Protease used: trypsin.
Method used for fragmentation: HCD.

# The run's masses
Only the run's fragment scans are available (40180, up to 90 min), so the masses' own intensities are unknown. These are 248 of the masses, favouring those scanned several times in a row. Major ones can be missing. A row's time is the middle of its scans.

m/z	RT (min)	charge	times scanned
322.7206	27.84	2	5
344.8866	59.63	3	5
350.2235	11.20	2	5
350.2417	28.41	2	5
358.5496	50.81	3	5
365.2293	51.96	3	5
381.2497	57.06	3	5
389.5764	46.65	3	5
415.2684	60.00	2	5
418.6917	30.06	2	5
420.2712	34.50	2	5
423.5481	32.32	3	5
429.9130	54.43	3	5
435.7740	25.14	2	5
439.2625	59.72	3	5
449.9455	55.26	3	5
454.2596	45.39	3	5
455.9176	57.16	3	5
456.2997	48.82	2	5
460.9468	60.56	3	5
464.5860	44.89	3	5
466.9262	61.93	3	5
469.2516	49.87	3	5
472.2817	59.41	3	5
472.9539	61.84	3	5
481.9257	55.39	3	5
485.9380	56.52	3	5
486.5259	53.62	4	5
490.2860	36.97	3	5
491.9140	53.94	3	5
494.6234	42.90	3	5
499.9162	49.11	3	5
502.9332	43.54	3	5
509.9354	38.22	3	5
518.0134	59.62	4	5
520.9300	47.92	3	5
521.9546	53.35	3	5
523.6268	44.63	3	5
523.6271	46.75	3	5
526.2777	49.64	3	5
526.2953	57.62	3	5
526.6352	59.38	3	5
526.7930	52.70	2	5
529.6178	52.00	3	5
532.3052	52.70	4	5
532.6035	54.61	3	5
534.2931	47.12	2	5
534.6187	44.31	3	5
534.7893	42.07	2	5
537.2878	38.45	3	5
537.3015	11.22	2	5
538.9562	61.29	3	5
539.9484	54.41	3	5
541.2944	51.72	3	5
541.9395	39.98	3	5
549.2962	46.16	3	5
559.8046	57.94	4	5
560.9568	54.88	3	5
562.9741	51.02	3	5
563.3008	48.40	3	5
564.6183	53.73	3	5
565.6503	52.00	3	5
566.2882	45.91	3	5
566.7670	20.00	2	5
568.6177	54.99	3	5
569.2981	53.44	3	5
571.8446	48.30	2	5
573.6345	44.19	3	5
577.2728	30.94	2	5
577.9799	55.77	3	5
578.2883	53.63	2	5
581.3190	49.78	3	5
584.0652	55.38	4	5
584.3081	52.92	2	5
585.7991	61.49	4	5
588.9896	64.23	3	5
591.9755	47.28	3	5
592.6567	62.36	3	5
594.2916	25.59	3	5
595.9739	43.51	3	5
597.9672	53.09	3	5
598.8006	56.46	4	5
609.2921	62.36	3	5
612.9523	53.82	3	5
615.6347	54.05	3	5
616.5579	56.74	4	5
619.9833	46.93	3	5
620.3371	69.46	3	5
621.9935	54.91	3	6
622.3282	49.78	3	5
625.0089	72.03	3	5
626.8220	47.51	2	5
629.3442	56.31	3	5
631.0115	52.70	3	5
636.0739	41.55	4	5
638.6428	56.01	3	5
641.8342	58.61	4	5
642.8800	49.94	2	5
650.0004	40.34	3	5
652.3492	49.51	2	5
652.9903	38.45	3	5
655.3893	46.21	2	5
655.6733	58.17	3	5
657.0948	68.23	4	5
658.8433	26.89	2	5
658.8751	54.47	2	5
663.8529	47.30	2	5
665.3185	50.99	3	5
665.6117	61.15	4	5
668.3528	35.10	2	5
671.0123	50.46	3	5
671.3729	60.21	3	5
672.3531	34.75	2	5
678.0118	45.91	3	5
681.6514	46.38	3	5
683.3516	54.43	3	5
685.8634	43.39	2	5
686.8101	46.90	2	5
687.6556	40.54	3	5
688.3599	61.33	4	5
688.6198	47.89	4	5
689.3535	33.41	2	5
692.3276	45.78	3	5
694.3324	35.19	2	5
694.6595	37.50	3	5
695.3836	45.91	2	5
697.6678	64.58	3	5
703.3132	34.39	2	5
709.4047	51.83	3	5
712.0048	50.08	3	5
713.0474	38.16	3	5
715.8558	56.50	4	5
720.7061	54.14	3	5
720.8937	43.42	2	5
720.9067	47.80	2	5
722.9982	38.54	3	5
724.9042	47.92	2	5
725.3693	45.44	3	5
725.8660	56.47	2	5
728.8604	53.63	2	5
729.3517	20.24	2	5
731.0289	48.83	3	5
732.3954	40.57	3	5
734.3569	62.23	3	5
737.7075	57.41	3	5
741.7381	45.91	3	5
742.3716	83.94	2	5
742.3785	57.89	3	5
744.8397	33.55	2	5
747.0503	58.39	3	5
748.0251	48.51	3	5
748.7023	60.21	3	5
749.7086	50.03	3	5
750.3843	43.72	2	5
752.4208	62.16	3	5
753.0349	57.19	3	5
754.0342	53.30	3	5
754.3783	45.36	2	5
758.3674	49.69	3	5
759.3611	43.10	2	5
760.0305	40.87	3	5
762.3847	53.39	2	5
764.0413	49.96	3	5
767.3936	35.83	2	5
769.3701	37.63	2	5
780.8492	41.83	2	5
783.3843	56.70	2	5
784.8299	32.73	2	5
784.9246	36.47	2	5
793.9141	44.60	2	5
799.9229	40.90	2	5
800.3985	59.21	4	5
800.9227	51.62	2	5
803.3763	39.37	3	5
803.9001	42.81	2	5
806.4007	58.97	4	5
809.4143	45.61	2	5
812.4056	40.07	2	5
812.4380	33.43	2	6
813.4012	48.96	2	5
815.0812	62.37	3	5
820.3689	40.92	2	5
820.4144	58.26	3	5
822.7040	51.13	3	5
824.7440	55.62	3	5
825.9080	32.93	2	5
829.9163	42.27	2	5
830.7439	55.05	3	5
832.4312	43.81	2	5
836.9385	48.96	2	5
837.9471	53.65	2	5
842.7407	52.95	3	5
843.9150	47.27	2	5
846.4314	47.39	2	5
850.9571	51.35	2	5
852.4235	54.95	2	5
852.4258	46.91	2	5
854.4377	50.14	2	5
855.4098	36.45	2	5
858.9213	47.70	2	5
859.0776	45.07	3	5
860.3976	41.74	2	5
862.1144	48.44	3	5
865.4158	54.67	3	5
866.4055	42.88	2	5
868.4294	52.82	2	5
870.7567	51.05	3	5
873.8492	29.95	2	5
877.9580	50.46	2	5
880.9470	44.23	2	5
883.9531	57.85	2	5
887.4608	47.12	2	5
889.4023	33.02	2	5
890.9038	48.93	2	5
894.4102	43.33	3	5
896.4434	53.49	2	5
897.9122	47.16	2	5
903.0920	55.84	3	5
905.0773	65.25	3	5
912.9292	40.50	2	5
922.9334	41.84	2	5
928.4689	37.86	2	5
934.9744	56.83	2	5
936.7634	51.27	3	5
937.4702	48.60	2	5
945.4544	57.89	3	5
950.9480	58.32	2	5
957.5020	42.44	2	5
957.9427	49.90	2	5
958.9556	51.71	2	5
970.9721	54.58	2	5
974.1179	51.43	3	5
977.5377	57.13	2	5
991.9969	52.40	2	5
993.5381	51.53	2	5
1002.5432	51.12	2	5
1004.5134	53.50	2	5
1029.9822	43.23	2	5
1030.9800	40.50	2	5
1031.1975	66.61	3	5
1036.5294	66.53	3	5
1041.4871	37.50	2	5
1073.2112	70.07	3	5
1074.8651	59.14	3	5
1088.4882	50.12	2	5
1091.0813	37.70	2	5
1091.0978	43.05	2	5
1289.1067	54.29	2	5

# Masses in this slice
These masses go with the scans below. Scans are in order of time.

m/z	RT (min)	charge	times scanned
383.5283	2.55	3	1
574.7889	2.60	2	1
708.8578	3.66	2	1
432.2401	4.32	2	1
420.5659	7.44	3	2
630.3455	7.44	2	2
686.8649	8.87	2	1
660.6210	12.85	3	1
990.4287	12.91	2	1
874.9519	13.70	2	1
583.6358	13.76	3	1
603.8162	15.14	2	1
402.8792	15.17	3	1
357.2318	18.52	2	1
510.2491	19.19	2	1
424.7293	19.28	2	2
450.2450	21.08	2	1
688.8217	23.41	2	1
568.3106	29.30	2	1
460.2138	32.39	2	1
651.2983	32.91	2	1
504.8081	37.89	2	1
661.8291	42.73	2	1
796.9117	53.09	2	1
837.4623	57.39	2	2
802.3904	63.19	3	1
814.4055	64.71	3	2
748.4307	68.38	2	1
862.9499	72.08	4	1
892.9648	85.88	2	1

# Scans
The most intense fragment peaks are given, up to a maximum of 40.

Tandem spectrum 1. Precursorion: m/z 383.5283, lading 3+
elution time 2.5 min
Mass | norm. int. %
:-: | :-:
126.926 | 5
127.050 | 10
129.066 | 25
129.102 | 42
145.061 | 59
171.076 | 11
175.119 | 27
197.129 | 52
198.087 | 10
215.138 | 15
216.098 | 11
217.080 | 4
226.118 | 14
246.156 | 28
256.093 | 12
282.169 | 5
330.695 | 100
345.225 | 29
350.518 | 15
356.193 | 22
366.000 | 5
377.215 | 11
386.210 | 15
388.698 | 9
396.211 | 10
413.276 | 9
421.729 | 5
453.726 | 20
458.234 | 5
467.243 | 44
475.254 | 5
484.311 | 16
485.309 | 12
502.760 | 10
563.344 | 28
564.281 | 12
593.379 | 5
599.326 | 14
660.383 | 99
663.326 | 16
What each peak is:
175.12,y1 +R
282.17,y4^2+ +PYK
660.38,y5 +P
330.70,y5^2+
467.24,y8^2+ +GSE
502.76,y9^2+ +A
145.06,b2 +SG
216.10,b3 +A
386.21,y6-H2O^2+
458.23,y8-H2O^2+
127.05,b2-H2O
198.09,b3-H2O
129.07,int GA
217.08,int SE
Top candidate: SGAGSEPPYKR
Estimated probability: 99%
Not ruled out: none

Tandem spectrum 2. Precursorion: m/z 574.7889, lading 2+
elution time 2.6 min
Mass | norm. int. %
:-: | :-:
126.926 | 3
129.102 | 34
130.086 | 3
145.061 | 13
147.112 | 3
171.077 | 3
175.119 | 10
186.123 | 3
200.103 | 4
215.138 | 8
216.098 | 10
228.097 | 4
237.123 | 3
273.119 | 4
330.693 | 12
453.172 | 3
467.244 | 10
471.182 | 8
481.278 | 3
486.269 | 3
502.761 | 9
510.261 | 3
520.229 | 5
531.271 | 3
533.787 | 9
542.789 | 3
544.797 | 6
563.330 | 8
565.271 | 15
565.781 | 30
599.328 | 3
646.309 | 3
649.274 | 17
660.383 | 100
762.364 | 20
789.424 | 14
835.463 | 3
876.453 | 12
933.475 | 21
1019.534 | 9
Same neutral mass as scan 1, at another charge and at about the same time. The peaks in common include scan 1's b2, b3, y1, y5, y5^2+, y8^2+ and y9^2+.
What each peak is:
175.12,y1 +R
563.33,y4 +PYK
660.38,y5 +P
330.69,y5^2+
789.42,y6 +E
876.45,y7 +S
933.48,y8 +G
467.24,y8^2+
502.76,y9^2+ +A
531.27,y10^2+ +G
145.06,b2 +SG
216.10,b3 +A
273.12,b4 +G
471.18,b6-H2O
565.78,precursor-H2O^2+
486.27,int PPYK
Top candidate: SGAGSEPPYKR
Estimated probability: 99%
Not ruled out: none

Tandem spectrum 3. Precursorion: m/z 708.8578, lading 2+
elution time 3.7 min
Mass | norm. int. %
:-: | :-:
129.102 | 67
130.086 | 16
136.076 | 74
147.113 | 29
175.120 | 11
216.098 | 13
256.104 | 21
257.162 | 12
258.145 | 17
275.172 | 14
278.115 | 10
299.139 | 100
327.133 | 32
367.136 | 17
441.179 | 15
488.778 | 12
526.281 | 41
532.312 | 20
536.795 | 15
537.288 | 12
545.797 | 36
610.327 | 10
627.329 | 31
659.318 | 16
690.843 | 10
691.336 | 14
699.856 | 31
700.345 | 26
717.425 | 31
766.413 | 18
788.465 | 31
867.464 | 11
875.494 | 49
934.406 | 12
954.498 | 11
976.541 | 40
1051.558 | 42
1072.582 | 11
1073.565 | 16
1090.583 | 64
What each peak is:
147.11,y1 +K
275.17,y2 +Q
532.31,y5 +GTV
717.43,y7 +GK
788.47,y8 +A
875.49,y9 +S
976.54,y10 +T
488.78,y10^2+
1090.58,y11 +N
545.80,y11^2+
627.33,y12^2+ +Y
327.13,b2 +YY
441.18,b3 +N
129.10,y1-H2O
130.09,y1-NH3
257.16,y2-H2O
258.15,y2-NH3
1072.58,y11-H2O
1073.57,y11-NH3
536.80,y11-H2O^2+
537.29,y11-NH3^2+
299.14,a2
699.86,precursor-H2O^2+
700.35,precursor-NH3^2+
216.10,int NT
278.12,int YN
136.08,Y immonium
Top candidate: YYNTSAGKGTVQK
Estimated probability: 99%
Not ruled out: none

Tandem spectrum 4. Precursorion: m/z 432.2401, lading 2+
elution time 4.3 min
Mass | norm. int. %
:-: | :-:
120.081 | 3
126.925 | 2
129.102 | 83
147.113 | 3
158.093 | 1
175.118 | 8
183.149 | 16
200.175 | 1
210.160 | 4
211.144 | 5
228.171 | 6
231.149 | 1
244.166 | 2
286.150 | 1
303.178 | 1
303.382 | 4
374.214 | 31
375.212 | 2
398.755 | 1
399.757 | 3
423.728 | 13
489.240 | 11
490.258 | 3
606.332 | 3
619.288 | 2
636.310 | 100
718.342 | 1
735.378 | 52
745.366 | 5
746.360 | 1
What each peak is:
175.12,y1 +R
303.18,y2 +Q
374.21,y3 +A
489.24,y4 +D
636.31,y5 +F
735.38,y6 +V
228.17,b2 +KV
158.09,y1-NH3
286.15,y2-NH3
619.29,y5-NH3
210.16,b2-H2O
211.14,b2-NH3
200.18,a2
423.73,precursor-NH3^2+
120.08,F immonium
Top candidate: KVFDAQR
Estimated probability: 99%
Not ruled out: none

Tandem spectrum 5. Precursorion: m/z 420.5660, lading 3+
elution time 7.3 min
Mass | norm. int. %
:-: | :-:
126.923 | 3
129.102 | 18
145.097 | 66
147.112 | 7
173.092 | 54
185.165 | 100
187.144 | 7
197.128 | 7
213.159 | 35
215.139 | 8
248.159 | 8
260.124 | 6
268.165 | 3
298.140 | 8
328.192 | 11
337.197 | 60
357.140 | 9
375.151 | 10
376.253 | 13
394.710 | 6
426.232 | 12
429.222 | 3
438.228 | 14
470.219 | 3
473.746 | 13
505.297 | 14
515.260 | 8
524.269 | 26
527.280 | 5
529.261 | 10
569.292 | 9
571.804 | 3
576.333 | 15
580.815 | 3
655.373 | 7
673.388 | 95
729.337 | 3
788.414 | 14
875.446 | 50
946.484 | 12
What each peak is:
147.11,y1 +K
248.16,y2 +T
376.25,y3 +K
505.30,y4 +E
576.33,y5 +A
673.39,y6 +P
337.20,y6^2+
788.41,y7 +D
394.71,y7^2+
875.45,y8 +S
438.23,y8^2+
946.48,y9 +A
473.75,y9^2+
524.27,y10^2+ +T
580.82,y11^2+ +L
213.16,b2 +VL
129.10,y1-H2O
655.37,y6-H2O
328.19,y6-H2O^2+
429.22,y8-H2O^2+
515.26,y10-H2O^2+
571.80,y11-H2O^2+
569.29,b6-H2O
185.17,a2
145.10,int TA-CO
173.09,int TA
187.14,int LT-CO
197.13,int LT-H2O
215.14,int LT
260.12,int TAS
298.14,int PAE
375.15,int TASD
426.23,int PAEK
527.28,int PAEKT
Top candidate: VLTASDPAEKTK
Estimated probability: 99%
Not ruled out: none

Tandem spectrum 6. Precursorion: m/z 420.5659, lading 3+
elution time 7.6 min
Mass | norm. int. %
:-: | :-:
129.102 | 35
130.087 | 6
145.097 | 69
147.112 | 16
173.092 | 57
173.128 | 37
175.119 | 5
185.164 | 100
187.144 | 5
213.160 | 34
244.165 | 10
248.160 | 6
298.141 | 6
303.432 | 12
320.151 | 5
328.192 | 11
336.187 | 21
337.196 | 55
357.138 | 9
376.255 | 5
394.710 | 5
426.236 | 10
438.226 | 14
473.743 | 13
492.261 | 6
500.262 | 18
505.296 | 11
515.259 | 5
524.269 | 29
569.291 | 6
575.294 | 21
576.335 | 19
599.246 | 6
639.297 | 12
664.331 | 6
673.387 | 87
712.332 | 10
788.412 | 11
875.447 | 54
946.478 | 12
Same precursor as scan 5 and at about the same time. Shared peaks include that scan's y6^2+, y7, y7^2+, y8, y8^2+, y9, y9^2+ and y10^2+.
What each peak is:
147.11,y1 +K
248.16,y2 +T
376.26,y3 +K
505.30,y4 +E
576.34,y5 +A
673.39,y6 +P
337.20,y6^2+
788.41,y7 +D
394.71,y7^2+
875.45,y8 +S
438.23,y8^2+
946.48,y9 +A
473.74,y9^2+
524.27,y10^2+ +T
213.16,b2 +VL
129.10,y1-H2O
130.09,y1-NH3
328.19,y6-H2O^2+
515.26,y10-H2O^2+
569.29,b6-H2O
185.16,a2
145.10,int TA-CO
173.09,int TA
298.14,int PAE
426.24,int PAEK
Top candidate: VLTASDPAEKTK
Estimated probability: 99%
Not ruled out: none

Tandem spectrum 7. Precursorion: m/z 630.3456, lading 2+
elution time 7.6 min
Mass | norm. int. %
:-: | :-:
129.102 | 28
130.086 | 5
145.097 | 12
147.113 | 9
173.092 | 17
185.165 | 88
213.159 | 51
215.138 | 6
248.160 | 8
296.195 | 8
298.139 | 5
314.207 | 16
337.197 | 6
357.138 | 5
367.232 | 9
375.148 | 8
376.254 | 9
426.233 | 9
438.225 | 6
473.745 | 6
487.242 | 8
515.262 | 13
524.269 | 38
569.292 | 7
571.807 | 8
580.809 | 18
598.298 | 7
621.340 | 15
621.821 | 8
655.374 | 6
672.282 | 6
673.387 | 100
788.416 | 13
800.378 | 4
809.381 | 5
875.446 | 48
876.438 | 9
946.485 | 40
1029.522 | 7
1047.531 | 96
Same neutral mass as scan 5, at another charge and at about the same time. Shared peaks include that scan's y6^2+, y7, y8, y8^2+, y9, y9^2+, y10^2+ and y11^2+.
What each peak is:
147.11,y1 +K
248.16,y2 +T
376.25,y3 +K
673.39,y6 +PAE
337.20,y6^2+
788.42,y7 +D
875.45,y8 +S
438.23,y8^2+
946.49,y9 +A
473.75,y9^2+
1047.53,y10 +T
524.27,y10^2+
580.81,y11^2+ +L
213.16,b2 +VL
314.21,b3 +T
129.10,y1-H2O
130.09,y1-NH3
655.37,y6-H2O
1029.52,y10-H2O
515.26,y10-H2O^2+
571.81,y11-H2O^2+
296.20,b3-H2O
367.23,b4-H2O
569.29,b6-H2O
185.17,a2
621.34,precursor-H2O^2+
145.10,int TA-CO
173.09,int TA
215.14,int LT
298.14,int PAE
375.15,int TASD
426.23,int PAEK
Top candidate: VLTASDPAEKTK
Estimated probability: 99%
Not ruled out: none

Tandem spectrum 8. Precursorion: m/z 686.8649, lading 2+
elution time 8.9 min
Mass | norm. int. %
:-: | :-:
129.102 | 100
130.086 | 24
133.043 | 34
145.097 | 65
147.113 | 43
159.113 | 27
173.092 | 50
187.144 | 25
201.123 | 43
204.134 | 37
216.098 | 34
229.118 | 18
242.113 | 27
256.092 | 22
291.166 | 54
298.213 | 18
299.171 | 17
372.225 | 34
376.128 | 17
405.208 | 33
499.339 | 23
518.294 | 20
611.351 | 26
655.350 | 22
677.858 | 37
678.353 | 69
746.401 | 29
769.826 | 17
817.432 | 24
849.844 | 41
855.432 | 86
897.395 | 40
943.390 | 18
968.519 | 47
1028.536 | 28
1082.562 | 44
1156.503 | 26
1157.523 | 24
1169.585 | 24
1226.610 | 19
What each peak is:
147.11,y1 +K
204.13,y2 +G
291.17,y3 +S
405.21,y4 +N
518.29,y5 +I
655.35,b5
855.43,b7 +AE
968.52,b8 +I
1082.56,b9 +N
1169.59,b10 +S
1226.61,b11 +G
129.10,y1-H2O
130.09,y1-NH3
677.86,precursor-H2O^2+
678.35,precursor-NH3^2+
Top candidate: RQEIQAEINSGK
Estimated probability: 99%
Not ruled out: none

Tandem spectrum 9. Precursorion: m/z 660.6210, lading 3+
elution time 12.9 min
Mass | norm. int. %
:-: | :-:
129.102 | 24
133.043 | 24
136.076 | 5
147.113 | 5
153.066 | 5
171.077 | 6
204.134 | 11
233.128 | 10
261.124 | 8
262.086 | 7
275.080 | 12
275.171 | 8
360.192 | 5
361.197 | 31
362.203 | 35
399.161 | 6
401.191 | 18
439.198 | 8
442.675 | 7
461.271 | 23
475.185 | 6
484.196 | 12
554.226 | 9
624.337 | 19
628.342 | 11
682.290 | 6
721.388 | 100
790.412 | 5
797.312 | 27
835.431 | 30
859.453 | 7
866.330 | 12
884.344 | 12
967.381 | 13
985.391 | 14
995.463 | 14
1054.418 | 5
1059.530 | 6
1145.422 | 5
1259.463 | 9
What each peak is:
147.11,y1 +K
204.13,y2 +G
275.17,y3 +A
362.20,y4 +S
461.27,y5 +V
624.34,y6 +Y
721.39,y7 +P
361.20,y7^2+
835.43,y8 +N
995.46,y9 +C[+57.0215]
439.20,b3 +KYM[+15.9949]
554.23,b4 +D
682.29,b5 +Q
797.31,b6 +D
399.16,b6^2+
884.34,b7 +S
442.68,b7^2+
985.39,b8 +T
1145.42,b9 +C[+57.0215]
1259.46,b10 +N
129.10,y1-H2O
866.33,b7-H2O
967.38,b8-H2O
484.20,b8-H2O^2+
233.13,int PY-CO
261.12,int PY
262.09,int TC[+57.0215]
275.08,int C[+57.0215]N
360.19,int PYV
133.04,C(cam) immonium
136.08,Y immonium
Top candidate: KYM[+15.9949]DQDSTC[+57.0215]NPYVSAGK
Estimated probability: 99%
Not ruled out: none

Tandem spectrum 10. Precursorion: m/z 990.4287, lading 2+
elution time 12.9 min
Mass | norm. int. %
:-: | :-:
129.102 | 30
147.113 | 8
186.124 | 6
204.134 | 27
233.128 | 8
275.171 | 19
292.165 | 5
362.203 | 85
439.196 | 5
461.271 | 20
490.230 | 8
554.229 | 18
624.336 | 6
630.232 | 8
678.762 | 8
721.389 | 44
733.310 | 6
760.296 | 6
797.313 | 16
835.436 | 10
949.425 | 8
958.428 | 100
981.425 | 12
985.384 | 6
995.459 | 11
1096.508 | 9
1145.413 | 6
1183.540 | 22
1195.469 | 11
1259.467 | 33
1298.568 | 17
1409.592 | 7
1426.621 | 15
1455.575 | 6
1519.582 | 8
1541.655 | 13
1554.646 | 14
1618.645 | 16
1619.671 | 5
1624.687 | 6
Same neutral mass as scan 9, at another charge and at about the same time. The peaks in common include that scan's y2, y3, y4, y5, y6, y7, y8 and y9.
What each peak is:
147.11,y1 +K
204.13,y2 +G
275.17,y3 +A
362.20,y4 +S
461.27,y5 +V
624.34,y6 +Y
721.39,y7 +P
835.44,y8 +N
995.46,y9 +C[+57.0215]
1096.51,y10 +T
1183.54,y11 +S
1298.57,y12 +D
1426.62,y13 +Q
1541.66,y14 +D
292.17,b2 +KY
439.20,b3 +M[+15.9949]
554.23,b4 +D
797.31,b6 +QD
985.38,b8 +ST
1145.41,b9 +C[+57.0215]
1259.47,b10 +N
630.23,b10^2+
678.76,b11^2+ +P
1519.58,b12 +Y
760.30,b12^2+
1618.65,b13 +V
129.10,y1-H2O
186.12,y2-H2O
1409.59,y13-NH3
1624.69,y15-CH4SO
490.23,b4-CH4SO
733.31,b6-CH4SO
1195.47,b10-CH4SO
1455.58,b12-CH4SO
1554.65,b13-CH4SO
958.43,precursor-CH4SO^2+
981.43,precursor-H2O^2+
Top candidate: KYM[+15.9949]DQDSTC[+57.0215]NPYVSAGK
Estimated probability: 99%
Not ruled out: none

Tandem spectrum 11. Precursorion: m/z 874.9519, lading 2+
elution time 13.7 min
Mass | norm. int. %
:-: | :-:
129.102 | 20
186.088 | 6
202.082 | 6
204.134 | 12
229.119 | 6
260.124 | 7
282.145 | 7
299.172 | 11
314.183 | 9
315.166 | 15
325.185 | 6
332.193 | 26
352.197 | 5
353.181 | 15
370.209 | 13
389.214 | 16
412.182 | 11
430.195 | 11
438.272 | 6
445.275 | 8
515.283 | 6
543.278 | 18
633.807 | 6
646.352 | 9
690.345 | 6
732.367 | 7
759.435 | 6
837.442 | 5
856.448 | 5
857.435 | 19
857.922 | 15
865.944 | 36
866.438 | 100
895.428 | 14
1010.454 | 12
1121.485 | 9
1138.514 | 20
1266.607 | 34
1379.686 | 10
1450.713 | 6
What each peak is:
204.13,y2 +GK
332.19,y3 +Q
389.21,y4 +G
732.37,y7 +SQQ
895.43,y8 +Y
1010.45,y9 +D
1138.51,y10 +Q
1266.61,y11 +K
633.81,y11^2+
1379.69,y12 +I
690.35,y12^2+
186.09,b2 +QG
299.17,b3 +L
370.21,b4 +A
129.10,y1-H2O
314.18,y3-H2O
315.17,y3-NH3
1121.49,y10-NH3
282.15,b3-NH3
352.20,b4-H2O
353.18,b4-NH3
837.44,b8-NH3
865.94,precursor-H2O^2+
866.44,precursor-NH3^2+
Top candidate: QGLAIKQDYSQQGQGK
Estimated probability: 99%
Not ruled out: none

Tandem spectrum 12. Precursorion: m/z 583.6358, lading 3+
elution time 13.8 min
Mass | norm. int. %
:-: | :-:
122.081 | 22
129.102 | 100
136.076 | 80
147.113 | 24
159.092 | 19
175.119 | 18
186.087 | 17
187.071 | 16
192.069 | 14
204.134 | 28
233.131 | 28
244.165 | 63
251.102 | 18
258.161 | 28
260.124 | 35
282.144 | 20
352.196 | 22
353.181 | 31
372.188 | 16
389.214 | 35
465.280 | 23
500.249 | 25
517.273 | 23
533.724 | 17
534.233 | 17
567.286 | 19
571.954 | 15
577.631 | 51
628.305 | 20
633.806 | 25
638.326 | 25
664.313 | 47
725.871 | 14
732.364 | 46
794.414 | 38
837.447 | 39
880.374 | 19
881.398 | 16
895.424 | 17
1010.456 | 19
The same neutral mass as scan 11, in a different charge state and at about the same time. The peaks in common include scan 11's b2, y2, y4, y7, y8, y9 and y11^2+.
What each peak is:
147.11,y1 +K
204.13,y2 +G
389.21,y4 +GQ
517.27,y5 +Q
732.36,y7 +SQ
895.42,y8 +Y
1010.46,y9 +D
633.81,y11^2+ +KQ
725.87,y13^2+ +AI
186.09,b2 +QG
129.10,y1-H2O
372.19,y4-NH3
500.25,y5-NH3
628.31,y6-NH3
282.14,b3-NH3
352.20,b4-H2O
353.18,b4-NH3
465.28,b5-H2O
837.45,b8-NH3
577.63,precursor-H2O^3+
251.10,int YS
136.08,Y immonium
Top candidate: QGLAIKQDYSQQGQGK
Estimated probability: 99%
Not ruled out: none

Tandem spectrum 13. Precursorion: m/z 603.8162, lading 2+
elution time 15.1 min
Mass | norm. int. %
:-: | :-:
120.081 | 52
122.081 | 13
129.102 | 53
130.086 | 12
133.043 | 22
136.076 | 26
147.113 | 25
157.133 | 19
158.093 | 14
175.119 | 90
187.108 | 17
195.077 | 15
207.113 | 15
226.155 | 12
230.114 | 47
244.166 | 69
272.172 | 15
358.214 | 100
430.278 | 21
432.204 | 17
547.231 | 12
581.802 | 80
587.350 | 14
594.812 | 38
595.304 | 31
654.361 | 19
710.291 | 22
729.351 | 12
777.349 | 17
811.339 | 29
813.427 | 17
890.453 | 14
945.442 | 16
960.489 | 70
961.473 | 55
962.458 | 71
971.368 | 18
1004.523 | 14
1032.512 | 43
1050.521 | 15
What each peak is:
175.12,y1 +R
430.28,y4 +LAA
358.21,y6^2+ +RE
230.11,b2 +TQ
777.35,b6
961.47,b8 +LA
1032.51,b9 +A
158.09,y1-NH3
813.43,y7-NH3
960.49,y8-NH3
1004.52,a9
594.81,precursor-H2O^2+
595.30,precursor-NH3^2+
120.08,F immonium
Top candidate: TQFDRELAAR
Estimated probability: 99%
Not ruled out: none

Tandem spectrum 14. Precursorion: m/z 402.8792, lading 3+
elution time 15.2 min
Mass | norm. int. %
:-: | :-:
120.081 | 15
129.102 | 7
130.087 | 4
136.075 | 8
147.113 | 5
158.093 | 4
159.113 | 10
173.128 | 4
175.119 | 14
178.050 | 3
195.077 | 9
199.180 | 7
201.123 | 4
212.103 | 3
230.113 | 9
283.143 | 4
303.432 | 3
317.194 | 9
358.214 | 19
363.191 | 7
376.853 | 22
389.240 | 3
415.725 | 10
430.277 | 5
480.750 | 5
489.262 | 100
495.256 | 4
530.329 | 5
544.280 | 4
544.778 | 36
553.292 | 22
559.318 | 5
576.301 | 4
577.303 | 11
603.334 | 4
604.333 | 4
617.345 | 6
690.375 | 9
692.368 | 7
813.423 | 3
Same neutral mass as scan 13, in a different charge state and at about the same time. Shared peaks include that scan's b2, y1, y4 and y6^2+.
What each peak is:
175.12,y1 +R
317.19,y3 +AA
430.28,y4 +L
559.32,y5 +E
358.21,y6^2+ +R
415.73,y7^2+ +D
489.26,y8^2+ +F
553.29,y9^2+ +Q
230.11,b2 +TQ
158.09,y1-NH3
813.42,y7-NH3
480.75,y8-NH3^2+
544.78,y9-NH3^2+
212.10,b2-H2O
120.08,F immonium
Top candidate: TQFDRELAAR
Estimated probability: 99%
Not ruled out: none

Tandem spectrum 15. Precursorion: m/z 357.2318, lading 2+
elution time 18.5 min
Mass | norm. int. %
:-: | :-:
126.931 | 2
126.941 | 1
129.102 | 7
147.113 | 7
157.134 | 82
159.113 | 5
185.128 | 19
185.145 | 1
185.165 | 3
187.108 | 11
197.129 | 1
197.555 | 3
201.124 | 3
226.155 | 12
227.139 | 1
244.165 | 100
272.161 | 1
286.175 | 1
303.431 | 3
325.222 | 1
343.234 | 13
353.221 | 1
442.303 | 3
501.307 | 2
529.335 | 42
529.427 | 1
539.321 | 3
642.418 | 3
What each peak is:
147.11,y1 +K
244.17,y2 +P
343.23,y3 +V
442.30,y4 +V
529.34,y5 +S
642.42,y6 +L
185.13,b2 +AL
272.16,b3 +S
129.10,y1-H2O
226.16,y2-H2O
227.14,y2-NH3
325.22,y3-H2O
353.22,b4-H2O
157.13,a2
159.11,int SV-CO
187.11,int SV
197.13,int VP
201.12,int LS
286.18,int SVV
Top candidate: ALSVVPK
Estimated probability: 65%
Not ruled out: AISVVPK [30%]
The I/L forms fit the peaks equally well.

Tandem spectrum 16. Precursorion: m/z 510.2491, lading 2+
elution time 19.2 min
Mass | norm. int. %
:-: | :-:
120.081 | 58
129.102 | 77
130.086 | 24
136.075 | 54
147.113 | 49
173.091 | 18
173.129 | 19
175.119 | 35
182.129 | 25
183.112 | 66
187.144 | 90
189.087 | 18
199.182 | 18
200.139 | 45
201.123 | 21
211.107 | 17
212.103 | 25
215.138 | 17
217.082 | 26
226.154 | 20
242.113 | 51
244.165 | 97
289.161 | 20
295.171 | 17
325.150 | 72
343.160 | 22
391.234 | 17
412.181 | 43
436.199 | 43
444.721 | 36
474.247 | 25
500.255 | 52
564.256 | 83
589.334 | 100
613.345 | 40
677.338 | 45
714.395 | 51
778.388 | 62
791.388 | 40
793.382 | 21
What each peak is:
175.12,y1 +R
289.16,y2 +N
436.20,y3 +M[+15.9949]
564.26,y4 +Q
677.34,y5 +L
778.39,y6 +T
242.11,b2 +[+42.0106]-AQ
343.16,b3 +T
500.26,y4-CH4SO
613.35,y5-CH4SO
444.72,y7-H2O^2+
325.15,b3-H2O
Top candidate: [+42.0106]-AQTLQM[+15.9949]NR
Estimated probability: 99%
Not ruled out: none

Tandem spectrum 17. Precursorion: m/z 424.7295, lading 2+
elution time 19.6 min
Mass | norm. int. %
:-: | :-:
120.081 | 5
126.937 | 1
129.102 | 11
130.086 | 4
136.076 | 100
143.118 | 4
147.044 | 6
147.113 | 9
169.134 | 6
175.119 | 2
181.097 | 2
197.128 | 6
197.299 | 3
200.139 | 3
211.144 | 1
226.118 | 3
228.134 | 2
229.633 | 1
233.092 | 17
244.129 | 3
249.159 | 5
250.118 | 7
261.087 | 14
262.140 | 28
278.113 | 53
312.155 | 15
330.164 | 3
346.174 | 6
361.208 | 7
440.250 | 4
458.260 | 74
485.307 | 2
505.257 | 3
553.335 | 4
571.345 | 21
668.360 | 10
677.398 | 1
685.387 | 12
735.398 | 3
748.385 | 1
What each peak is:
147.11,y1 +K
262.14,y2 +D
361.21,y3 +V
458.26,y4 +P
229.63,y4^2+
571.35,y5 +I
685.39,y6 +N
278.11,b2 +YN
129.10,y1-H2O
130.09,y1-NH3
244.13,y2-H2O
440.25,y4-H2O
553.34,y5-H2O
668.36,y6-NH3
261.09,b2-NH3
250.12,a2
169.13,int PV-CO
197.13,int PV
200.14,int NI-CO
211.14,int IP
228.13,int NI
312.16,int PVD
136.08,Y immonium
Top candidate: YNIPVDK
Estimated probability: 99%
Not ruled out: none

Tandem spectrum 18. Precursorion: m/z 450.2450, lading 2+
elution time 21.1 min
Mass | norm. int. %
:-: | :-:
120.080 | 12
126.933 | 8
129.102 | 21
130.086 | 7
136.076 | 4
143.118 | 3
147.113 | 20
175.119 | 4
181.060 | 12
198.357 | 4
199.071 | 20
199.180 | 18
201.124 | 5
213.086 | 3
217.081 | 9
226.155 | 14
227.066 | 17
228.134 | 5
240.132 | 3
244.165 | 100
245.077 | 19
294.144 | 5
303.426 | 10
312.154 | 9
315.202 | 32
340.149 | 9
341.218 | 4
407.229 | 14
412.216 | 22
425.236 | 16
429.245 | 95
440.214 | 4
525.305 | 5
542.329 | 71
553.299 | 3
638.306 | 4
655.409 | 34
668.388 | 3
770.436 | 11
What each peak is:
147.11,y1 +K
244.17,y2 +P
315.20,y3 +A
429.25,y4 +N
542.33,y5 +I
655.41,y6 +L
770.44,y7 +D
245.08,b2 +ED
129.10,y1-H2O
130.09,y1-NH3
226.16,y2-H2O
412.22,y4-NH3
525.31,y5-NH3
227.07,b2-H2O
340.15,b3-H2O
217.08,a2
228.13,int IN
341.22,int LIN
Top candidate: EDLINAPK
Estimated probability: 99%
Not ruled out: none

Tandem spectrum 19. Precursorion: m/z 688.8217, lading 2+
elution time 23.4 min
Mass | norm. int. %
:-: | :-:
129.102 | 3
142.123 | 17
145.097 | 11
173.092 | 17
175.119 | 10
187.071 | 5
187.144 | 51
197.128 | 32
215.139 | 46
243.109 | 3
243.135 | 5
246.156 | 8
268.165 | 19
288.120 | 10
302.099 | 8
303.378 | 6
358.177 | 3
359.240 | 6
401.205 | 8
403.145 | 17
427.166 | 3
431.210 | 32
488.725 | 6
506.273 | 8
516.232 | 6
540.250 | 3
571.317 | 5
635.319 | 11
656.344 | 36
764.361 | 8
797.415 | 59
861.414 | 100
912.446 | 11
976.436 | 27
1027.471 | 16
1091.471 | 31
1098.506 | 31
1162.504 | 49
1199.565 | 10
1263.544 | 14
What each peak is:
175.12,y1 +R
246.16,y2 +A
359.24,y3 +I
506.27,y4 +M[+15.9949]
635.32,y5 +E
764.36,y6 +E
861.41,y7 +P
431.21,y7^2+
976.44,y8 +D
488.73,y8^2+
1091.47,y9 +D
1162.50,y10 +A
1263.54,y11 +T
215.14,b2 +IT
401.21,b4 +AD
516.23,b5 +D
571.32,y5-CH4SO
797.42,y7-CH4SO
912.45,y8-CH4SO
1027.47,y9-CH4SO
1098.51,y10-CH4SO
197.13,b2-H2O
268.17,b3-H2O
187.14,a2
145.10,int TA-CO
173.09,int TA
187.07,int AD
288.12,int TAD
302.10,int ADD
403.15,int TADD
Top candidate: ITADDPEEM[+15.9949]IAR
Estimated probability: 99%
Not ruled out: none

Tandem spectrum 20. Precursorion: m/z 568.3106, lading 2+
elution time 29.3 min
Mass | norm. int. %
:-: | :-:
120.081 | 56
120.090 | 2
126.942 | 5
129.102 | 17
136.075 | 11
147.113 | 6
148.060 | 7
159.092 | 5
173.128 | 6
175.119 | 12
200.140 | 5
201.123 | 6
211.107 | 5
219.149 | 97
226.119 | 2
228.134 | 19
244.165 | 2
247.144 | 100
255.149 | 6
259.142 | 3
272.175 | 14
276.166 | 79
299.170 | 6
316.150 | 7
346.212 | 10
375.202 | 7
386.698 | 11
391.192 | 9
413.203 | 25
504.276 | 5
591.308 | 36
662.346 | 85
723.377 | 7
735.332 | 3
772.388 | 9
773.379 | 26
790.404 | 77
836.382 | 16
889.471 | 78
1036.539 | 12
What each peak is:
175.12,y1 +R
276.17,y2 +T
391.19,y3 +D
504.28,y4 +L
591.31,y5 +S
662.35,y6 +A
790.40,y7 +Q
889.47,y8 +V
1036.54,y9 +F
247.14,b2 +VF
346.21,b3 +V
259.14,y2-NH3
772.39,y7-H2O
773.38,y7-NH3
386.70,y7-H2O^2+
219.15,a2
173.13,int SL-CO
200.14,int VQ-CO
201.12,int SL
228.13,int VQ
299.17,int VQA
316.15,int SLD
375.20,int FVQ
120.08,F immonium
Top candidate: VFVQASLDTR
Estimated probability: 99%
Not ruled out: none

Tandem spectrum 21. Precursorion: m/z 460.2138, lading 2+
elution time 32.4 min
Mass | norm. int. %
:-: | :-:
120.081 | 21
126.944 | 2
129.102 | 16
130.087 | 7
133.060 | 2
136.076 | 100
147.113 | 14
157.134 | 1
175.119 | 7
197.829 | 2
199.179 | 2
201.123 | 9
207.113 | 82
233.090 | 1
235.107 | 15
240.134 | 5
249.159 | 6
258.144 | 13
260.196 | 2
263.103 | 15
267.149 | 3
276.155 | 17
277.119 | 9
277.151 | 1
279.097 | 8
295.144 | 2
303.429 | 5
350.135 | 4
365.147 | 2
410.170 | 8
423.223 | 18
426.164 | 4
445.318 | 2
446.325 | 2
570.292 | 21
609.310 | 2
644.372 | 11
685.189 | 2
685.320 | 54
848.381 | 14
What each peak is:
147.11,y1 +K
276.16,y2 +E
423.22,y3 +F
570.29,y4 +F
685.32,y5 +D
848.38,y6 +Y
235.11,b2 +AY
350.14,b3 +D
129.10,y1-H2O
130.09,y1-NH3
258.14,y2-H2O
207.11,a2
263.10,int DF
267.15,int FF-CO
277.12,int FE
279.10,int YD
295.14,int FF
410.17,int DFF
426.16,int YDF
120.08,F immonium
136.08,Y immonium
Top candidate: AYDFFEK
Estimated probability: 99%
Not ruled out: none

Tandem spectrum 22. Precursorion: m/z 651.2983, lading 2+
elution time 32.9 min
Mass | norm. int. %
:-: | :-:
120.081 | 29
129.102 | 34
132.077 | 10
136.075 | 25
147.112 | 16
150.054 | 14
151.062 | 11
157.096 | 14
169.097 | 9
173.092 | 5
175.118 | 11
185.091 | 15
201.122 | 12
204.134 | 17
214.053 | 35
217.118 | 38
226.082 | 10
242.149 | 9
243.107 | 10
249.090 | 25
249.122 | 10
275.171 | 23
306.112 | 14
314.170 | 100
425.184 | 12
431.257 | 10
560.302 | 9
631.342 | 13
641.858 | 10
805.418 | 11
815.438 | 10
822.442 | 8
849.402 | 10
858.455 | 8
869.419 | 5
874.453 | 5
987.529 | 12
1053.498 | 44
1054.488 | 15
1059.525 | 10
What each peak is:
147.11,y1 +K
204.13,y2 +G
275.17,y3 +A
431.26,y5 +GV
560.30,y6 +E
631.34,y7 +A
849.40,y8 +W[+31.9898]
1053.50,y10 +GF
249.09,b2 +TM[+15.9949]
306.11,b3 +G
129.10,y1-H2O
185.09,b2-CH4SO
120.08,F immonium
Top candidate: TM[+15.9949]GFW[+31.9898]AEGVAGK
Estimated probability: 90%
Not ruled out: none

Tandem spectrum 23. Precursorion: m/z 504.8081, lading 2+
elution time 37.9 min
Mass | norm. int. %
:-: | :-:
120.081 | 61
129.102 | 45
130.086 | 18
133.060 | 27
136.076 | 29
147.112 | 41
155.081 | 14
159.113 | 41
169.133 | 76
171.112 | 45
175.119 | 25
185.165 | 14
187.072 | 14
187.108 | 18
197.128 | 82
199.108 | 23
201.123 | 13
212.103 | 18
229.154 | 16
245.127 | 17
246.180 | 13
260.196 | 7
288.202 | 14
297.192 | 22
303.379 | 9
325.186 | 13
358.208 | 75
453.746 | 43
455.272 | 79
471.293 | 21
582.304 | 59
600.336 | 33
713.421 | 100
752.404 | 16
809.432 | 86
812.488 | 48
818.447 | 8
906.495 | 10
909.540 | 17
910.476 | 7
What each peak is:
147.11,y1 +K
358.21,y4 +PGG
471.29,y5 +L
600.34,y6 +E
713.42,y7 +I
812.49,y8 +V
909.54,y9 +P
455.27,y9^2+
197.13,b2 +VP
129.10,y1-H2O
130.09,y1-NH3
187.11,y2-NH3
169.13,a2
155.08,int PG
212.10,int PGG
325.19,int LPGG
Top candidate: VPVIELPGGK
Estimated probability: 99%
Not ruled out: none

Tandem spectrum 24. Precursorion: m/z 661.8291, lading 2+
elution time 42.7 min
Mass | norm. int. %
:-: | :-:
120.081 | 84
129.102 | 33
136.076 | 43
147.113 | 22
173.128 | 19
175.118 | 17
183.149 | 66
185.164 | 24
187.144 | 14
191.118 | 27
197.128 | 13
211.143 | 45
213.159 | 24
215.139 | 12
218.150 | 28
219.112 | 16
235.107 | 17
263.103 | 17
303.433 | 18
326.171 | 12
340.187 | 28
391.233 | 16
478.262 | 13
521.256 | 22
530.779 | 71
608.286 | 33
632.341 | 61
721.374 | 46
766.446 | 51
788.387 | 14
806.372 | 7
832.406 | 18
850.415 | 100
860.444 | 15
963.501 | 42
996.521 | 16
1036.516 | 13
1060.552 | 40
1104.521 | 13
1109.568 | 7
What each peak is:
147.11,y1 +K
218.15,y2 +A
521.26,y5 +STD
608.29,y6 +S
721.37,y7 +L
850.42,y8 +E
963.50,y9 +L
1060.55,y10 +P
530.78,y10^2+
263.10,b2 +FD
129.10,y1-H2O
832.41,y8-H2O
235.11,a2
183.15,int PL-CO
211.14,int PL
326.17,int DPL
340.19,int PLE
120.08,F immonium
Top candidate: FDPLELSSTDAK
Estimated probability: 99%
Not ruled out: none

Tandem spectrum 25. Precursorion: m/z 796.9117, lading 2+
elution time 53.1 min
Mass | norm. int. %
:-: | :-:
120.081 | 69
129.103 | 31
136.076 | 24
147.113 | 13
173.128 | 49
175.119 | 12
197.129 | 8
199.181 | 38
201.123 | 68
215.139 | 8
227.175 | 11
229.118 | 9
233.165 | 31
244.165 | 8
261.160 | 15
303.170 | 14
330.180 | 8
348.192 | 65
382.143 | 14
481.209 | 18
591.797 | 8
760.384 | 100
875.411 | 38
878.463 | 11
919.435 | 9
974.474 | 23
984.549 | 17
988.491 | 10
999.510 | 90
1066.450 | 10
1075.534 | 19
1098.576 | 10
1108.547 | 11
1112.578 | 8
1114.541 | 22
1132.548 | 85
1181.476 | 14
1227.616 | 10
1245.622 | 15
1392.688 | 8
What each peak is:
147.11,y1 +K
760.38,y7
875.41,y8 +D
974.47,y9 +V
1075.53,y10 +T
1132.55,y11 +G
1245.62,y12 +L
1392.69,y13 +F
201.12,b2 +SI
348.19,b3 +F
129.10,y1-H2O
1227.62,y12-H2O
330.18,b3-H2O
1114.54,b11-NH3
173.13,a2
229.12,int DL
233.17,int IF-CO
261.16,int IF
120.08,F immonium
Top candidate: SIFLGTVDPNSDLSK
Estimated probability: 99%
Not ruled out: none

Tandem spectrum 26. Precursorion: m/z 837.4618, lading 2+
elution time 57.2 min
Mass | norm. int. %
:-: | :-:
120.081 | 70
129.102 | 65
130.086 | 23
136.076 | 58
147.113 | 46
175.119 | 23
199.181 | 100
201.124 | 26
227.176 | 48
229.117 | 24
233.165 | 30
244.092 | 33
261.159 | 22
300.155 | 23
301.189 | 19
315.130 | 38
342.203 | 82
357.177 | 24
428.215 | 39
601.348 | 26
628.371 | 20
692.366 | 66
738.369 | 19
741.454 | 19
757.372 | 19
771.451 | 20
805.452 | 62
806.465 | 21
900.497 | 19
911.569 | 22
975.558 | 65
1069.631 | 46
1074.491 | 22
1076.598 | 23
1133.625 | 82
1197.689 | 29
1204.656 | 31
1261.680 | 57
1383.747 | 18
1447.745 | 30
What each peak is:
147.11,y1 +K
692.37,y6
805.45,y7 +I
975.56,y9 +GI
1076.60,y10 +T
1133.63,y11 +G
1204.66,y12 +A
1261.68,y13 +G
1447.75,y15 +DA
227.18,b2 +IL
342.20,b3 +D
129.10,y1-H2O
130.09,y1-NH3
628.37,y6-CH4SO
741.45,y7-CH4SO
1069.63,y11-CH4SO
1197.69,y13-CH4SO
1383.75,y15-CH4SO
738.37,b9-H2O
199.18,a2
201.12,int LD-CO
229.12,int LD
244.09,int DAG
300.16,int LDA
315.13,int DAGA
357.18,int LDAG
Top candidate: ILDAGAGTGIIGEM[+15.9949]LVK
Estimated probability: 99%
Not ruled out: none

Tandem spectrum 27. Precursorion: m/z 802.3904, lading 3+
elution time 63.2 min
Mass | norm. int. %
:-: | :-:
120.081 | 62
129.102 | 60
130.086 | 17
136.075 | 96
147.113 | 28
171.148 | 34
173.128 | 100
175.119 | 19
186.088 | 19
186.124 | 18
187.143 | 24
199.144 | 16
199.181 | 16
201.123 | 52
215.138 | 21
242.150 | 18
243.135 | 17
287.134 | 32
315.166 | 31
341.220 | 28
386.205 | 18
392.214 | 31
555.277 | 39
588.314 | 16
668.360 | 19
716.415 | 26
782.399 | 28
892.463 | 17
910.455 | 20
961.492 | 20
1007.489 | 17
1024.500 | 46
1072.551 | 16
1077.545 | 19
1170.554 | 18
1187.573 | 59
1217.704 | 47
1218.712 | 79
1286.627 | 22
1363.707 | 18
What each peak is:
147.11,y1 +K
392.21,y4 +GTS
555.28,y5 +Y
668.36,y6 +L
782.40,y7 +N
910.46,y8 +Q
1024.50,y9 +N
1187.57,y10 +Y
1286.63,y11 +V
201.12,b2 +SI
315.17,b3 +N
386.21,b4 +A
129.10,y1-H2O
130.09,y1-NH3
892.46,y8-H2O
1007.49,y9-NH3
1170.55,y10-NH3
173.13,a2
186.09,int NA
215.14,int IE-CO
243.14,int IE
120.08,F immonium
136.08,Y immonium
Top candidate: SINAGEFIESAVYNQNLYGTSK
Estimated probability: 99%
Not ruled out: none

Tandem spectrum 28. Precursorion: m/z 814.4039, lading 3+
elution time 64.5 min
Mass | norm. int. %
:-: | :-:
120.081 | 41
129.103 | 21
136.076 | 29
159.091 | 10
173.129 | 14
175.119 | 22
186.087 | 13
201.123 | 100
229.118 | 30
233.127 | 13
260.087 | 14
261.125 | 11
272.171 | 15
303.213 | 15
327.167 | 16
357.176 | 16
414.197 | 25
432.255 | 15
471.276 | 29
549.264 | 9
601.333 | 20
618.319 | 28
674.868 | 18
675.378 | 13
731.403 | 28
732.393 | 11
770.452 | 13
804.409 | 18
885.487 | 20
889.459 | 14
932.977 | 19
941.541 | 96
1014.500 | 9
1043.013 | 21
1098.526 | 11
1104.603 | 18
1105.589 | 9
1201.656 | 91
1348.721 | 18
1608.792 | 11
What each peak is:
175.12,y1 +R
303.21,y2 +K
432.26,y3 +E
618.32,y5 +AD
731.40,y6 +I
941.54,y8 +PI
471.28,y8^2+
1104.60,y9 +Y
1201.66,y10 +P
601.33,y10^2+
1348.72,y11 +F
674.87,y11^2+
804.41,y14^2+ +SGD
889.46,y16^2+ +GL
932.98,y17^2+ +S
1014.50,y18^2+ +Y
1043.01,y19^2+ +G
229.12,b2 +DI
357.18,b3 +Q
414.20,b4 +G
1098.53,y20-NH3^2+
201.12,a2
186.09,int QG
233.13,int PY-CO
260.09,int SGD
261.13,int PY
120.08,F immonium
136.08,Y immonium
Top candidate: DIQGYSGLSGDFPYPIIADEKR
Estimated probability: 99%
Not ruled out: none

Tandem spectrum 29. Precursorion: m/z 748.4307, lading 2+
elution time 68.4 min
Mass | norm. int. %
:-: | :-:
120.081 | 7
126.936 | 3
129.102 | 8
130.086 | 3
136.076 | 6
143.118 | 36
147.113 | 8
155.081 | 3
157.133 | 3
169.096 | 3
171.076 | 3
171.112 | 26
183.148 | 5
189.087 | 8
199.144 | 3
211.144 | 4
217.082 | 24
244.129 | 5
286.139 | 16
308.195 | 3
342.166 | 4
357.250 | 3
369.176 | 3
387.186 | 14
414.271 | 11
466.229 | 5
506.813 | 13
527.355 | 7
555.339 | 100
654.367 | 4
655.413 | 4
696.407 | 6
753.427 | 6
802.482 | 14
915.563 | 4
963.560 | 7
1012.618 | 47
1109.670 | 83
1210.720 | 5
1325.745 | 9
What each peak is:
147.11,y1 +K
357.25,y3 +PI
414.27,y4 +G
527.36,y5 +L
655.41,y6 +Q
802.48,y7 +F
915.56,y8 +I
1012.62,y9 +P
506.81,y9^2+
1109.67,y10 +P
555.34,y10^2+
1210.72,y11 +T
1325.75,y12 +D
171.11,b2 +GI
286.14,b3 +D
387.19,b4 +T
129.10,y1-H2O
130.09,y1-NH3
654.37,y12-H2O^2+
369.18,b4-H2O
466.23,b5-H2O
143.12,a2
155.08,int GP
183.15,int PI-CO
189.09,int DT-CO
211.14,int PI
217.08,int DT
308.20,int PPI
696.41,int PPIFQL
120.08,F immonium
Top candidate: GIDTPPIFQLGPIK
Estimated probability: 99%
Not ruled out: none

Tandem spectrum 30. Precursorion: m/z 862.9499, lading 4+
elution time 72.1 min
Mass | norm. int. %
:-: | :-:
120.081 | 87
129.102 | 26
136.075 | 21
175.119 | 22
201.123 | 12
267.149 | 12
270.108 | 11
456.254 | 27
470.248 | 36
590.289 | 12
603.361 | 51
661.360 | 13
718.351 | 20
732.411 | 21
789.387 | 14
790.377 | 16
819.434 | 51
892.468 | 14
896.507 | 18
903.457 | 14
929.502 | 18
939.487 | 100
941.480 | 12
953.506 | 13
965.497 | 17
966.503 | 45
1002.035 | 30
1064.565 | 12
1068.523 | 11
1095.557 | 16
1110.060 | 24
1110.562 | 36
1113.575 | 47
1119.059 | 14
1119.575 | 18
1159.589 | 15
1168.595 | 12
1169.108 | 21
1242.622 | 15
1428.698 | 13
What each peak is:
175.12,y1 +R
603.36,y5
732.41,y6 +E
819.43,y7 +S
966.50,y8 +F
1113.58,y9 +F
896.51,b16^2+
953.51,b17^2+ +N
1119.06,b20^2+ +EDS
1168.60,b21^2+ +V
1095.56,y9-H2O
1110.06,b20-H2O^2+
1110.56,b20-NH3^2+
1159.59,b21-H2O^2+
201.12,int IS
120.08,F immonium
136.08,Y immonium
Top candidate: KAPEIEPYKPPVISLENEDSVFFSEPFAIR
Estimated probability: 90%
Not ruled out: none

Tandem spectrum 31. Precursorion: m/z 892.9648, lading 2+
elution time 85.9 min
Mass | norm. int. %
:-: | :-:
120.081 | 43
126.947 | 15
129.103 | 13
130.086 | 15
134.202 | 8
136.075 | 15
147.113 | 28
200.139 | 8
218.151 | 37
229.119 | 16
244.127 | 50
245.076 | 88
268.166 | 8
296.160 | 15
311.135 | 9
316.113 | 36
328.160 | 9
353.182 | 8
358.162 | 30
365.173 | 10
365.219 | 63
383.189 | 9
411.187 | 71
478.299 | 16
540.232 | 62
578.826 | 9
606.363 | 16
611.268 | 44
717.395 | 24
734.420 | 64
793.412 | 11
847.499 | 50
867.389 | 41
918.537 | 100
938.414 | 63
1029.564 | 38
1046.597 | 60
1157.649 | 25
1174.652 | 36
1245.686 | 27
What each peak is:
147.11,y1 +K
218.15,y2 +A
365.22,y3 +F
478.30,y4 +L
606.36,y5 +Q
734.42,y6 +Q
847.50,y7 +I
918.54,y8 +A
1046.60,y9 +Q
1174.65,y10 +Q
1245.69,y11 +A
296.16,b3 +[-17.0265]-QAL
411.19,b4 +D
540.23,b5 +E
611.27,b6 +A
867.39,b8 +QQ
938.41,b9 +A
129.10,y1-H2O
130.09,y1-NH3
200.14,y2-H2O
717.40,y6-NH3
1029.56,y9-NH3
1157.65,y10-NH3
793.41,y14-NH3^2+
268.17,a3
383.19,a4
229.12,int LD
245.08,int DE
316.11,int DEA
328.16,int AQQ
358.16,int LDE
120.08,F immonium
Top candidate: [-17.0265]-QALDEAQQAIQQLFAK
Estimated probability: 99%
Not ruled out: none

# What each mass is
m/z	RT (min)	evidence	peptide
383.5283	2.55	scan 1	SGAGSEPPYKR
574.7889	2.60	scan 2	SGAGSEPPYKR
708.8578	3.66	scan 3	YYNTSAGKGTVQK
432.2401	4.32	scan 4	KVFDAQR
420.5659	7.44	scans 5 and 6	VLTASDPAEKTK
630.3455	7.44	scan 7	VLTASDPAEKTK
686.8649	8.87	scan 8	RQEIQAEINSGK
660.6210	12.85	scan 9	KYM[+15.9949]DQDSTC[+57.0215]NPYVSAGK
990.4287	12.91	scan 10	KYM[+15.9949]DQDSTC[+57.0215]NPYVSAGK
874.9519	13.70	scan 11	QGLAIKQDYSQQGQGK
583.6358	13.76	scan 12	QGLAIKQDYSQQGQGK
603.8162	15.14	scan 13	TQFDRELAAR
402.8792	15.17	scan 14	TQFDRELAAR
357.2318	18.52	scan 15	ALSVVPK (I or L uncertain)
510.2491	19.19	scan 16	[+42.0106]-AQTLQM[+15.9949]NR
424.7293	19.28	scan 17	YNIPVDK
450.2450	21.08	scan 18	EDLINAPK
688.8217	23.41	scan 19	ITADDPEEM[+15.9949]IAR
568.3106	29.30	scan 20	VFVQASLDTR
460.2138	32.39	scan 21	AYDFFEK
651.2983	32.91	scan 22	TM[+15.9949]GFW[+31.9898]AEGVAGK
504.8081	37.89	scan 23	VPVIELPGGK
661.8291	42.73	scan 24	FDPLELSSTDAK
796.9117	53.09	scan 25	SIFLGTVDPNSDLSK
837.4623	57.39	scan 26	ILDAGAGTGIIGEM[+15.9949]LVK
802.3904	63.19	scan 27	SINAGEFIESAVYNQNLYGTSK
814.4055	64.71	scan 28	DIQGYSGLSGDFPYPIIADEKR
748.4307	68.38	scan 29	GIDTPPIFQLGPIK
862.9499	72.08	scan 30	KAPEIEPYKPPVISLENEDSVFFSEPFAIR
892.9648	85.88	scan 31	[-17.0265]-QALDEAQQAIQQLFAK